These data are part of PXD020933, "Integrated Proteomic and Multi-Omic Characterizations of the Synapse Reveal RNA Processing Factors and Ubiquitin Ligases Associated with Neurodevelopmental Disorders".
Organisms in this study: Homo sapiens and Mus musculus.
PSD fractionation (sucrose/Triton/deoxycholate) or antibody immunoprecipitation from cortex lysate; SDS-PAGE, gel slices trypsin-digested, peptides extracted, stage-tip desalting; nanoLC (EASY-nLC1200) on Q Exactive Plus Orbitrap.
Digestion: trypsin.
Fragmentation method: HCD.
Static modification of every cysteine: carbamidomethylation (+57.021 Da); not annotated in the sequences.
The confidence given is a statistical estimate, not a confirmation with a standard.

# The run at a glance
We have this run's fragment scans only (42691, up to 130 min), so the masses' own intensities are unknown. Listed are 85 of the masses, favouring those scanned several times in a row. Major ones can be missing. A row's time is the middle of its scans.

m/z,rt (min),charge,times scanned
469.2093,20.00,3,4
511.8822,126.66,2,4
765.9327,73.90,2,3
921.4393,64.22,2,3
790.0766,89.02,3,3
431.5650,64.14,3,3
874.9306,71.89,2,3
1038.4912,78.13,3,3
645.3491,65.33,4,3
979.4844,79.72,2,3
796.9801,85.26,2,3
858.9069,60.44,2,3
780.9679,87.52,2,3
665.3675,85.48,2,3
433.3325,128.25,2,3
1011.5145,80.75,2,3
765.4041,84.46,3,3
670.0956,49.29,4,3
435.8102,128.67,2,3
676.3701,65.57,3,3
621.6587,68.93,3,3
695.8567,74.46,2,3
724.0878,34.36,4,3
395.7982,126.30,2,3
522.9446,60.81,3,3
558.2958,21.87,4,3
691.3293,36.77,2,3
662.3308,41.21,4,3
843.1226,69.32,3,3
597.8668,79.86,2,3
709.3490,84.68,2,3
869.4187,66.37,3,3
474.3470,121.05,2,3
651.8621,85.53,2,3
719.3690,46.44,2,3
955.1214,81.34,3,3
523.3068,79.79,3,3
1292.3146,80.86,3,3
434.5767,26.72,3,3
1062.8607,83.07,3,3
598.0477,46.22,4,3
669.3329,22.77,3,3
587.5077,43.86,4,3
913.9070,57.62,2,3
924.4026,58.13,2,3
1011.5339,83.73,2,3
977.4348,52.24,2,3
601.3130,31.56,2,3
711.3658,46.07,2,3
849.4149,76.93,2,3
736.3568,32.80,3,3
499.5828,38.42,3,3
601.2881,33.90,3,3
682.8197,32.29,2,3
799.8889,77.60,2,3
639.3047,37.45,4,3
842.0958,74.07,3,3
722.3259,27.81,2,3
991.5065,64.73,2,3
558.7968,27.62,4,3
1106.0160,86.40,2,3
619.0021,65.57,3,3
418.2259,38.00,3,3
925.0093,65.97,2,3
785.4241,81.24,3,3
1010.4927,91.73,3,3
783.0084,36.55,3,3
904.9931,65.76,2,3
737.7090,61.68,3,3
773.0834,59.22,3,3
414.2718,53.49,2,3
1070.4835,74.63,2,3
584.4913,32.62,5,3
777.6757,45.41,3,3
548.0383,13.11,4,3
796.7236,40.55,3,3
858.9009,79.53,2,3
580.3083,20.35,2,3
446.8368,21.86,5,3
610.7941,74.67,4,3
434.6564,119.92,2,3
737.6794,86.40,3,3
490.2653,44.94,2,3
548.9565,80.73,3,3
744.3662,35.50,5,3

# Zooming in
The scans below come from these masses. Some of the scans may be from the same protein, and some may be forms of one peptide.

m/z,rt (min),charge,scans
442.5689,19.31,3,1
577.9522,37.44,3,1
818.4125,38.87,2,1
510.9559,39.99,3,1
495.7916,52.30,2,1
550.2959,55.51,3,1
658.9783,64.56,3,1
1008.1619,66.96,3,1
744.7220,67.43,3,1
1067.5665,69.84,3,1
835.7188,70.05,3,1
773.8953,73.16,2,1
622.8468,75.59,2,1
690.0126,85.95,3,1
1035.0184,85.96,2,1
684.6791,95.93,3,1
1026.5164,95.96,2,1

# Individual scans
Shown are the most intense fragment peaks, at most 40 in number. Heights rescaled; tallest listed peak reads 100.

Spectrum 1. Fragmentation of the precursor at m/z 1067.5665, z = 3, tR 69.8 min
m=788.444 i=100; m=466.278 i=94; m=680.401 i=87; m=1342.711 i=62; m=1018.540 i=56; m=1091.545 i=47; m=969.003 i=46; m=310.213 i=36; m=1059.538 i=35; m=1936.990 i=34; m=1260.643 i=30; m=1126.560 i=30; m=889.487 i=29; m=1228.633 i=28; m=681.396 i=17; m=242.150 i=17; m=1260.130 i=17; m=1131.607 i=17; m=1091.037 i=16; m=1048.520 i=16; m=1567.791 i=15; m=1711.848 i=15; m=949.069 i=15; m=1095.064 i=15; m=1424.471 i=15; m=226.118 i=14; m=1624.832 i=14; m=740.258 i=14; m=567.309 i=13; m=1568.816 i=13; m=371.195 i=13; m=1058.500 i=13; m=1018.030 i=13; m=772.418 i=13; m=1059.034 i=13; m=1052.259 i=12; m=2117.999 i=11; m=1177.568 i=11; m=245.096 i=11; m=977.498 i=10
Ion assignments: 466.278 y4+ | 788.444 y7+ | 889.487 y8+ | 1018.540 y9+ | 1131.607 y10+ | 1342.711 y12+ | 1624.832 y15+ | 1711.848 y16+ | 1936.990 y18+ | 969.003 y18++ | 1091.037 y20++ | 1126.560 y21++ | 1260.130 y24++ | 242.150 b2+ | 371.195 b3+ | 680.401 b6+ | 1228.633 y11-NH3+ | 226.118 internal PQ | 245.096 internal PM(+15.99) | 310.213 internal PLV | 1091.545 y20++ isotope
Leading candidate: LQEPLVPVAAPM(+15.99)PQSGPQPNLETPPQPPPR at M+2 - 90%
Protein: Synaptojanin-1 (SYNJ1, O43426)

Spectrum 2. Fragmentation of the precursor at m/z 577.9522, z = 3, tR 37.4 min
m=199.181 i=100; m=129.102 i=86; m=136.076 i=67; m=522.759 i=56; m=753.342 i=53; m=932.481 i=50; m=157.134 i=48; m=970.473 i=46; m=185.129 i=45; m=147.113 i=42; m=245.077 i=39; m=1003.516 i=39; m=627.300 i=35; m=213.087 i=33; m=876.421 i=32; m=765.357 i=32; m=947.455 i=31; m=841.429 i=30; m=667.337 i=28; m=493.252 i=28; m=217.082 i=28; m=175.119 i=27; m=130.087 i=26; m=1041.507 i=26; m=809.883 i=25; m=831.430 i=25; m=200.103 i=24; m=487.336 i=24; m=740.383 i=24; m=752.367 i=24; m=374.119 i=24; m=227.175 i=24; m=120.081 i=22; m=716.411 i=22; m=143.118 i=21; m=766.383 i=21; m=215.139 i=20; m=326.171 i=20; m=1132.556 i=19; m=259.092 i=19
Ion assignments: 147.113 y1+ | 487.336 y4+ | 716.411 y6+ | 831.430 y7+ | 932.481 y8+ | 1003.516 y9+ | 1132.556 y10+ | 753.342 y13++ | 809.883 y14++ | 227.175 b2+ | 129.102 y1-H2O+ | 130.087 y1-NH3+ | 493.252 y9-H2O++ | 199.181 a2+ | 374.119 internal DEE
Leading candidate: LLDEEEATDNDLRAK - 99%
Protein: Programmed cell death 6-interacting protein (PDCD6IP, Q8WUM4)

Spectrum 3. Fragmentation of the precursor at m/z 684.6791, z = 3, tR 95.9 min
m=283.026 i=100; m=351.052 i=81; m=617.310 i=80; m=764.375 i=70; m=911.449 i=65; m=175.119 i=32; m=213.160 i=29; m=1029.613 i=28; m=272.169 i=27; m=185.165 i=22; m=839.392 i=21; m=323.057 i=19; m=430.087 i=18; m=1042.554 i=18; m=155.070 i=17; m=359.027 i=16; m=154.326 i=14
Ion assignments: 175.119 y1+ | 272.169 y2+ | 617.310 y5+ | 764.375 y6+ | 911.449 y7+ | 213.160 b2+ | 185.165 a2+
Leading candidate: VLYPALGPDGSAFFDMVPR - 90%
Protein: Protocadherin gamma-B6 (PCDHGB6, Q9Y5F9)

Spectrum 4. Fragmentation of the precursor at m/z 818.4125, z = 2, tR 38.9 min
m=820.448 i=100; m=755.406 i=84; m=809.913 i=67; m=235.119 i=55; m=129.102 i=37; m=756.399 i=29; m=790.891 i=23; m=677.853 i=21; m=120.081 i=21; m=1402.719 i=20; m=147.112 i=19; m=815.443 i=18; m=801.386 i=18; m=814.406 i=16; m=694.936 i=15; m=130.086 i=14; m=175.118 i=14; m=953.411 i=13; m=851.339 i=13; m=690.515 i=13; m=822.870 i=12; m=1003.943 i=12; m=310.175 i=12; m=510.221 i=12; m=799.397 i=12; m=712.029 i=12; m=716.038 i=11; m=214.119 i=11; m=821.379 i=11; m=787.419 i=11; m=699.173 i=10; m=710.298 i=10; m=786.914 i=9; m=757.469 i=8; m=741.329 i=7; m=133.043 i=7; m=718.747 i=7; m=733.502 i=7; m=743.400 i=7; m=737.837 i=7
Ion assignments: 147.112 y1+ | 815.443 y7+ | 214.119 b2+ | 821.379 b8+ | 129.102 y1-H2O+ | 130.086 y1-NH3+ | 809.913 p-NH3++
Leading candidate: VNSDGGKYPELSLEK - 60%
Protein: Protocadherin gamma-B6 (PCDHGB6, Q9Y5F9), if the peptide is right

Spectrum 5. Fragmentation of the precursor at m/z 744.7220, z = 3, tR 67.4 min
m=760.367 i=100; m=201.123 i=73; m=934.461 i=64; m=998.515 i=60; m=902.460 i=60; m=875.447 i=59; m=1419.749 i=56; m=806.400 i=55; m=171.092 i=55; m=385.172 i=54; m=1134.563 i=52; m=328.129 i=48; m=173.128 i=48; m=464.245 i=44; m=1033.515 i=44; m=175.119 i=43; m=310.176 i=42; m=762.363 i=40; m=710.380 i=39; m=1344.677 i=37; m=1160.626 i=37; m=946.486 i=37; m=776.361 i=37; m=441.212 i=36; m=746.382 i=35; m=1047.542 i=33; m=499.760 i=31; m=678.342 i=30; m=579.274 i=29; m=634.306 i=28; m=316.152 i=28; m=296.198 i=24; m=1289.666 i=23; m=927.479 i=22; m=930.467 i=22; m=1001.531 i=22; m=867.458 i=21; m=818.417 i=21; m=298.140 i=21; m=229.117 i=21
Ion assignments: 310.176 y2+ | 867.458 y7+ | 1419.749 y12+ | 710.380 y12++ | 818.417 y14++ | 902.460 y16++ | 201.123 b2+ | 296.198 b3-H2O+ | 173.128 a2+ | 298.140 internal SLD-H2O | 316.152 internal SLD | 385.172 internal DPAT
Leading candidate: LSLDPATDPDININSIKDYK - 90%
Protein: Protocadherin gamma-B6 (PCDHGB6, Q9Y5F9)
Looks chimeric with: VAQKELEEAVTSALQQETEK, charge 3, m/z 744.38; its peaks: 634.306 y5+ | 762.363 y6+ | 875.447 y7+ | 927.479 b8+ | 946.486 y8+ | 998.515 b9+ | 1033.515 y9+ | 1134.563 y10+

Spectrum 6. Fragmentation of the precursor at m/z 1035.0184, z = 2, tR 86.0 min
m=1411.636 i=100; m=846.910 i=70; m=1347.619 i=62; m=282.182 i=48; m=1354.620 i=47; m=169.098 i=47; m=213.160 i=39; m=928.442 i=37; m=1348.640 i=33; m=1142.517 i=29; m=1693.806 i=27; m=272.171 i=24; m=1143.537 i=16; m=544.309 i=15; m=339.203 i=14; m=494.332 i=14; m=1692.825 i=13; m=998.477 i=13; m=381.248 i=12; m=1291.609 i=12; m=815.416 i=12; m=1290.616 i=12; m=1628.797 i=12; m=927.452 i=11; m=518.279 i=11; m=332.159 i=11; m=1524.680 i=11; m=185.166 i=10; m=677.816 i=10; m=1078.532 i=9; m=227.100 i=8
Ion assignments: 272.171 y2+ | 518.279 y4+ | 927.452 y7+ | 998.477 y8+ | 1142.517 y10+ | 1354.620 y12+ | 677.816 y12++ | 1411.636 y13+ | 1692.825 y16+ | 846.910 y16++ | 928.442 y17++ | 213.160 b2+ | 544.309 b5+ | 1078.532 y10-CH4SO+ | 1290.616 y12-CH4SO+ | 185.166 a2+ | 169.098 internal PA | 282.182 internal PAL | 339.203 internal PALG | 1291.609 y12-CH4SO+ isotope
Leading candidate: VLYPALGPDGSAFFDM(+15.99)VPR at M+1 - 99%
Protein: Protocadherin gamma-B6 (PCDHGB6, Q9Y5F9)

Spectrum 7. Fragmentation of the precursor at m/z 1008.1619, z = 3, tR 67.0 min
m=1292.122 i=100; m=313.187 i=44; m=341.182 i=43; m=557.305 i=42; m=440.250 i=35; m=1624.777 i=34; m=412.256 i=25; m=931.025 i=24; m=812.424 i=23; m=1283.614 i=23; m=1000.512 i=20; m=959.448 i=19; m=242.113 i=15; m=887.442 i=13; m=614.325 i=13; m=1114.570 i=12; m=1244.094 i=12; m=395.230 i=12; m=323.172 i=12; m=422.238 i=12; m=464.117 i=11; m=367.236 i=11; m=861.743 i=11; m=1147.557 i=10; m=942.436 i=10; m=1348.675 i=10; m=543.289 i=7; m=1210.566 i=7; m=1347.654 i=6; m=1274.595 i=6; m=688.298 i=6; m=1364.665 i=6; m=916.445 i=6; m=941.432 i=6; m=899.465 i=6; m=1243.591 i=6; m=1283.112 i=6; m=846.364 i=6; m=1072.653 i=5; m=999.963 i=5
Ion assignments: 543.289 y5+ | 614.325 y6+ | 887.442 y8+ | 1114.570 y10+ | 1364.665 y12+ | 1624.777 y14+ | 1243.591 y22++ | 1292.122 y23++ | 242.113 b3+ | 341.182 b4+ | 440.250 b5+ | 1347.654 y12-NH3+ | 1283.112 y23-H2O++ | 1283.614 y23-NH3++ | 323.172 b4-H2O+ | 422.238 b5-H2O+ | 313.187 a4+ | 412.256 a5+ | 688.298 internal PPNYSE | 1244.094 y22++ isotope
Leading candidate: SGPVVPPNYSEGTLPYSYNLCIAHTGTK - 90%
Protein: Protocadherin gamma-B6 (PCDHGB6, Q9Y5F9)

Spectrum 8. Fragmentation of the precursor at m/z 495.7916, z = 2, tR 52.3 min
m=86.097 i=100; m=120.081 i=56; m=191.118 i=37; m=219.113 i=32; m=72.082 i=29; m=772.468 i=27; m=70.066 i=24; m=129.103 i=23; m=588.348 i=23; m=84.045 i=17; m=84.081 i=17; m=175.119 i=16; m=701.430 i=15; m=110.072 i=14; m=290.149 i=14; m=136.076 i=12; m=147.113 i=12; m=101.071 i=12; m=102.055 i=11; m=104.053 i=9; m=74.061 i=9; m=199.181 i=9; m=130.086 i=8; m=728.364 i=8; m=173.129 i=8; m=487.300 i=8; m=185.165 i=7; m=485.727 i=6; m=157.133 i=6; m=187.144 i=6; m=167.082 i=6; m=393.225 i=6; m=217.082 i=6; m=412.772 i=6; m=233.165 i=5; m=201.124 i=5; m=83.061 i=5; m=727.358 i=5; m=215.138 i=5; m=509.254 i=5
Ion assignments: 175.119 y1+ | 487.300 y4+ | 588.348 y5+ | 701.430 y6+ | 772.468 y7+ | 219.113 b2+ | 290.149 b3+ | 191.118 a2+ | 187.144 internal LT-CO | 215.138 internal LT | 74.061 Imm-T | 84.045 Imm-Q-NH3 | 86.097 Imm-L/I | 101.071 Imm-Q | 120.081 Imm-F
Leading candidate: AFALTLQAR - 99%
Protein: Protocadherin gamma-B6 (PCDHGB6, Q9Y5F9)

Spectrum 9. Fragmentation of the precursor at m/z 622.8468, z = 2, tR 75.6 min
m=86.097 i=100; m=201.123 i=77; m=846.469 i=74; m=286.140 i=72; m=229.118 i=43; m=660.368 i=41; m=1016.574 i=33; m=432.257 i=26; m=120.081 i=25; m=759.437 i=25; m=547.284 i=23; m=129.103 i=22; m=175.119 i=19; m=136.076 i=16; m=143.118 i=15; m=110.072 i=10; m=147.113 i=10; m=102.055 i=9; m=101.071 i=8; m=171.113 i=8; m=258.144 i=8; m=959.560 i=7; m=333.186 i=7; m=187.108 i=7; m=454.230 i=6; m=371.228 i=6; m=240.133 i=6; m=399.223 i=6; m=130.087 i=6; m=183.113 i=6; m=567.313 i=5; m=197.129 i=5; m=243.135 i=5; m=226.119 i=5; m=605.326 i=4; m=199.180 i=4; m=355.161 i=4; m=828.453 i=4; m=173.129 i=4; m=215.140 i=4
Ion assignments: 175.119 y1+ | 333.186 y3+ | 432.257 y4+ | 547.284 y5+ | 660.368 y6+ | 759.437 y7+ | 846.469 y8+ | 959.560 y9+ | 1016.574 y10+ | 229.118 b2+ | 286.140 b3+ | 399.223 b4+ | 828.453 y8-H2O+ | 567.313 b6-H2O+ | 201.123 a2+ | 258.144 a3+ | 371.228 a4+ | 143.118 internal LG-CO | 171.113 internal LG | 187.108 internal SV | 86.097 Imm-L/I
Leading candidate: DLGLSVLDVSAR - 99%
Protein: Protocadherin gamma-B6 (PCDHGB6, Q9Y5F9) (or a close relative)

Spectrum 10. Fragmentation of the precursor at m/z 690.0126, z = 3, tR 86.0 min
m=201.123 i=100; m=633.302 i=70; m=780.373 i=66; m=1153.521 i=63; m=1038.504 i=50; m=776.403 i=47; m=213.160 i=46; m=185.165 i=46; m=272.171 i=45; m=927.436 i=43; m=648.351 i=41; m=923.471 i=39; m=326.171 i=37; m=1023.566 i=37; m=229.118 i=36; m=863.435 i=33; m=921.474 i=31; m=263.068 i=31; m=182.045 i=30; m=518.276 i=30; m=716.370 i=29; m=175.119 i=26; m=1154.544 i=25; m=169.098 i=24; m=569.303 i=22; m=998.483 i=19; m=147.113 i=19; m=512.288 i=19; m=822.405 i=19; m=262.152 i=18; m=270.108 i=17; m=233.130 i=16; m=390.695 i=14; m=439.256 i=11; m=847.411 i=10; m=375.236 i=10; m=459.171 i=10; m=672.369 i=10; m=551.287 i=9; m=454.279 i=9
Compared with scan 3, the neutral mass is about 16.00 Da heavier. The peaks in common include that scan's b2+, y1+ and y2+. Shifted by that mass: scan 3's y5+ to 633.302, y6+ to 780.373, y7+ to 927.436.
Ion assignments: 175.119 y1+ | 272.171 y2+ | 518.276 y4+ | 633.302 y5+ | 780.373 y6+ | 390.695 y6++ | 927.436 y7+ | 998.483 y8+ | 213.160 b2+ | 454.279 y4-CH4SO+ | 569.303 y5-CH4SO+ | 716.370 y6-CH4SO+ | 185.165 a2+ | 270.108 internal GPD
Leading candidate: VLYPALGPDGSAFFDM(+15.99)VPR - 90%
Protein: Protocadherin gamma-B6 (PCDHGB6, Q9Y5F9)

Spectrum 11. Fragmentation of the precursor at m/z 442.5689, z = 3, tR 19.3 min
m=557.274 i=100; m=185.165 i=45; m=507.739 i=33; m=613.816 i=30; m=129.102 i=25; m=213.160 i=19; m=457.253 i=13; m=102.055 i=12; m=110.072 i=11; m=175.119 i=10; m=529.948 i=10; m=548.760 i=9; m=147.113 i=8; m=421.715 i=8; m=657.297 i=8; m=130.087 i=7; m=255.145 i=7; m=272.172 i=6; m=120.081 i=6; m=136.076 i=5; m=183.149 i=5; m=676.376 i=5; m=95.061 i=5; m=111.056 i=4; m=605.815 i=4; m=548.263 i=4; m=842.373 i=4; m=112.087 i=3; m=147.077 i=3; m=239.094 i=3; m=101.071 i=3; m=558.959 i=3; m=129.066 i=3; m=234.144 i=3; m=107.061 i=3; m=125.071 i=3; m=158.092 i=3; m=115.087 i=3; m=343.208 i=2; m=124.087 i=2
Ion assignments: 175.119 y1+ | 272.172 y2+ | 343.208 y3+ | 457.253 y4+ | 421.715 y7++ | 507.739 y9++ | 557.274 y10++ | 613.816 y11++ | 213.160 b2+ | 158.092 y1-NH3+ | 255.145 y2-NH3+ | 548.263 y10-H2O++ | 548.760 y10-NH3++ | 185.165 a2+ | 112.087 Imm-R-NH3
Leading candidate: VLVGDRNDNAPR - 99%
Protein: Protocadherin gamma-B6 (PCDHGB6, Q9Y5F9) (or a close relative)

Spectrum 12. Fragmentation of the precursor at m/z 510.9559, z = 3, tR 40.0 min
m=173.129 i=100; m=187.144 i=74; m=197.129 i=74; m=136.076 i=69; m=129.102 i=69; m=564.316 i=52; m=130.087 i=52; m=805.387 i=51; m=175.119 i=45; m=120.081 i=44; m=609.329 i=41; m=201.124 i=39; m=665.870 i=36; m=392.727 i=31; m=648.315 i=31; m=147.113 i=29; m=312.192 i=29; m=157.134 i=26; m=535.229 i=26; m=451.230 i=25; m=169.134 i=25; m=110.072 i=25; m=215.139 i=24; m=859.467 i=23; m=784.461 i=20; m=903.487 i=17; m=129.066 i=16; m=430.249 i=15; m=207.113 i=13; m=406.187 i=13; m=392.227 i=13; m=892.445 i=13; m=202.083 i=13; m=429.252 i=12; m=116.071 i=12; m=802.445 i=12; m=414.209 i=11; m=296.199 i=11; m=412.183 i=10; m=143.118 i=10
Ion assignments: 175.119 y1+ | 903.487 y7+ | 609.329 y10++ | 665.870 y11++ | 201.124 b2+ | 296.199 b3-H2O+ | 173.129 a2+
Leading candidate: SLLSNLDEVKKER - 90%
Protein: Programmed cell death 6-interacting protein (PDCD6IP, Q8WUM4)

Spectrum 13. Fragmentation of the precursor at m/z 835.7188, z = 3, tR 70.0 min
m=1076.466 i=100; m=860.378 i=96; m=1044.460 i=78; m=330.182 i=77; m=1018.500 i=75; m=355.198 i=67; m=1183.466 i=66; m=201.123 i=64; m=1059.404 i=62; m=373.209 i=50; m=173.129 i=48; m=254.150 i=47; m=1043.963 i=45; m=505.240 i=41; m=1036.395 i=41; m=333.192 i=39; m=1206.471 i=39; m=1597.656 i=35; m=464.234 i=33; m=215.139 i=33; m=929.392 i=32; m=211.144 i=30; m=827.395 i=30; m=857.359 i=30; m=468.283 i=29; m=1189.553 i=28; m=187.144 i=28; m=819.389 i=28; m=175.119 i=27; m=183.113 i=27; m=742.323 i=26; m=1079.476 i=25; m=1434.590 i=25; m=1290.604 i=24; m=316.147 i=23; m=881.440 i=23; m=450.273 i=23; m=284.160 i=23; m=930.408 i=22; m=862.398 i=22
Ion assignments: 464.234 y4+ | 742.323 y6+ | 857.359 y7+ | 1059.404 y9+ | 1206.471 y10+ | 1434.590 y12+ | 1597.656 y13+ | 1043.963 y17++ | 1079.476 y18++ | 201.123 b2+ | 183.113 b2-H2O+ | 330.182 b3-H2O+ | 173.129 a2+ | 1044.460 y17++ isotope
Leading candidate: VTFAPTYKYDLFSDDYDTSEK - 99%
Protein: Synaptojanin-1 (SYNJ1, O43426)

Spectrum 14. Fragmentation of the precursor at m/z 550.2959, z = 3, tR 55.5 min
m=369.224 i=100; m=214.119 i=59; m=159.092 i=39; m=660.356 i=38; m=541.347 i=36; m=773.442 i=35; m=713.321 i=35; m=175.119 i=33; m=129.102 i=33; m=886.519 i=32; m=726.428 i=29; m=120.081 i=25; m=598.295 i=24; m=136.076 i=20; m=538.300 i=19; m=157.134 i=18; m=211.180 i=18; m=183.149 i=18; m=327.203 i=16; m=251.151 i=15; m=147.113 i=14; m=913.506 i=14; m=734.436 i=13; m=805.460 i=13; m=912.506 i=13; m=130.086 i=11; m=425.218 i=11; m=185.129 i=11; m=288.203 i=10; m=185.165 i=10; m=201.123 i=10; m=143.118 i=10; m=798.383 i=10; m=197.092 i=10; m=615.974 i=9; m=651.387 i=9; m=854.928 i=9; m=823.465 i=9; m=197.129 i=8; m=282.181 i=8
Ion assignments: 175.119 y1+ | 369.224 y3+ | 598.295 y6+ | 713.321 y7+ | 425.218 b4+ | 538.300 b5+ | 651.387 b6+ | 823.465 b8+ | 805.460 b8-H2O+
Leading candidate: SHSLILTALDGGDPPR - 99%
Protein: Protocadherin gamma-B6 (PCDHGB6, Q9Y5F9)

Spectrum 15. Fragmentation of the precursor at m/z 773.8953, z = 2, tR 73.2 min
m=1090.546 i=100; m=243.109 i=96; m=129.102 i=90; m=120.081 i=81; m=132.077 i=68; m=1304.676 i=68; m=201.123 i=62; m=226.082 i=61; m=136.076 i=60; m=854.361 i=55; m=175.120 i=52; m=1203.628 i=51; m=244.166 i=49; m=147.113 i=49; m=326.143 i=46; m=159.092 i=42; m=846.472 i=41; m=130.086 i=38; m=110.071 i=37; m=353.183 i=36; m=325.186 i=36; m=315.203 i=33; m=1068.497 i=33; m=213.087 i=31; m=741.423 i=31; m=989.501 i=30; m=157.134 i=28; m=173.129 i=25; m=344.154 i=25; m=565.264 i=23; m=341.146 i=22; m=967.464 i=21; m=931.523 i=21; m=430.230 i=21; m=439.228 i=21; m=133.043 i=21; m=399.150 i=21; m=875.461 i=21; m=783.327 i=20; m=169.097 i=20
Ion assignments: 147.113 y1+ | 244.166 y2+ | 315.203 y3+ | 430.230 y4+ | 989.501 y8+ | 1090.546 y9+ | 1203.628 y10+ | 1304.676 y11+ | 243.109 b2+ | 344.154 b3+ | 129.102 y1-H2O+ | 130.086 y1-NH3+ | 226.082 b2-NH3+ | 326.143 b3-H2O+ | 439.228 b4-H2O+ | 169.097 internal AP | 159.092 Imm-W
Leading candidate: NQTLTDW(+31.99)LLDAPK - 85%
Protein: Synaptojanin-1 (SYNJ1, O43426)

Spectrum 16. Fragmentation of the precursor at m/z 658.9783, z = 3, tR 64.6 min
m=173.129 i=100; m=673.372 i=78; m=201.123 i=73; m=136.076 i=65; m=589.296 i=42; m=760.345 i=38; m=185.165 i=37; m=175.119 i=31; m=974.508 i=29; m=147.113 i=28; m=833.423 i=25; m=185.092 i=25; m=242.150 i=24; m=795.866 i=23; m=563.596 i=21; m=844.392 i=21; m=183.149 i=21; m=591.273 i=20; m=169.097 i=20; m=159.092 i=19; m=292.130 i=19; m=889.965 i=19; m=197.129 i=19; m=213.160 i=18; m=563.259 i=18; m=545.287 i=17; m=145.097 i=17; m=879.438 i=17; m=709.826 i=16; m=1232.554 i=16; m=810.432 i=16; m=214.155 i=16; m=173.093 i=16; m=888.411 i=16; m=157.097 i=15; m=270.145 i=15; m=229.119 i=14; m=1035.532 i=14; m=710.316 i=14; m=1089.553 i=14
Ion assignments: 147.113 y1+ | 673.372 y6+ | 810.432 y7+ | 1232.554 y10+ | 709.826 y11++ | 760.345 y12++ | 795.866 y13++ | 844.392 y14++ | 563.259 y14+++ | 201.123 b2+ | 270.145 b3-H2O+ | 173.129 a2+ | 145.097 internal AT-CO | 157.097 internal SP-CO | 169.097 internal PA | 173.093 internal AT | 185.092 internal SP | 159.092 Imm-W | 563.596 y14+++ isotope
Leading candidate: SLSPATWDCFHPGLCVK - 99%
Protein: Protocadherin gamma-B6 (PCDHGB6, Q9Y5F9)

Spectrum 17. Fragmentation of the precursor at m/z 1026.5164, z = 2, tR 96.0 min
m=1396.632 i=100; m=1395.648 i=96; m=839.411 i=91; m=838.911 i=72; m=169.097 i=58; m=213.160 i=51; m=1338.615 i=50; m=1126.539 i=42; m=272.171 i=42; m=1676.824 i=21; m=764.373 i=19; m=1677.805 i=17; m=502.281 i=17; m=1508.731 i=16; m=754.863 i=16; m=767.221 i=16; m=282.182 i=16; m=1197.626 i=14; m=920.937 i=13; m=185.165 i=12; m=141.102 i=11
Same neutral mass as scan 3, at another charge and at about the same time. Shared peaks include scan 3's b2+, y2+ and y6+.
Ion assignments: 272.171 y2+ | 502.281 y4+ | 764.373 y6+ | 1126.539 y10+ | 1338.615 y12+ | 1395.648 y13+ | 1508.731 y14+ | 754.863 y14++ | 1676.824 y16+ | 838.911 y16++ | 213.160 b2+ | 185.165 a2+ | 141.102 internal PA-CO | 169.097 internal PA | 282.182 internal PAL | 839.411 y16++ isotope
Leading candidate: VLYPALGPDGSAFFDMVPR - 99%
Protein: Protocadherin gamma-B6 (PCDHGB6, Q9Y5F9)

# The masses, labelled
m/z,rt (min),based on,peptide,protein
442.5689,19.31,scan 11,VLVGDRNDNAPR,PCDHGB6 (or a close relative)
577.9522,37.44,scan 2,LLDEEEATDNDLRAK,PDCD6IP
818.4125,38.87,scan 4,VNSDGGKYPELSLEK (uncertain),"PCDHGB6, if the peptide is right"
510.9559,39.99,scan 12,SLLSNLDEVKKER,PDCD6IP
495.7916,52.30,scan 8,AFALTLQAR,PCDHGB6
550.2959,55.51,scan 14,SHSLILTALDGGDPPR,PCDHGB6
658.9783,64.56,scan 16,SLSPATWDCFHPGLCVK,PCDHGB6
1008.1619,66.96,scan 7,SGPVVPPNYSEGTLPYSYNLCIAHTGTK,PCDHGB6
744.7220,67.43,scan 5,LSLDPATDPDININSIKDYK,PCDHGB6
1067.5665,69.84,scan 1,LQEPLVPVAAPM(+15.99)PQSGPQPNLETPPQPPPR at M+2,SYNJ1
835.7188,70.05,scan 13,VTFAPTYKYDLFSDDYDTSEK,SYNJ1
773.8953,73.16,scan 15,NQTLTDW(+31.99)LLDAPK,SYNJ1
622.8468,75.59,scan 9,DLGLSVLDVSAR,PCDHGB6 (or a close relative)
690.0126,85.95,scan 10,VLYPALGPDGSAFFDM(+15.99)VPR,PCDHGB6
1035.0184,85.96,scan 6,VLYPALGPDGSAFFDM(+15.99)VPR at M+1,PCDHGB6
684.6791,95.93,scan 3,VLYPALGPDGSAFFDMVPR,PCDHGB6
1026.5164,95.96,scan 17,VLYPALGPDGSAFFDMVPR,PCDHGB6

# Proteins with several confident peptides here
- Scans 1, 13 and 15: 3 peptides of Synaptojanin-1 (SYNJ1, O43426). These scans cover residues 555-567, 778-798 and 1260-1289 of its 1573 residues.
- Scans 2 and 12: 2 peptides of Programmed cell death 6-interacting protein (PDCD6IP, Q8WUM4). These scans cover residues 457-471 and 554-566 of its 868 residues.
- Scans 3, 5, 6, 7, 8, 9, 10, 11, 14, 16 and 17: 8 peptides of Protocadherin gamma-B6 (PCDHGB6, Q9Y5F9). These scans cover residues 53-64, 152-171, 207-222, 527-535, 550-580 and 718-762 of its 930 residues. 2 of the peptides could also come from a close relative. Scan 4 may belong here too.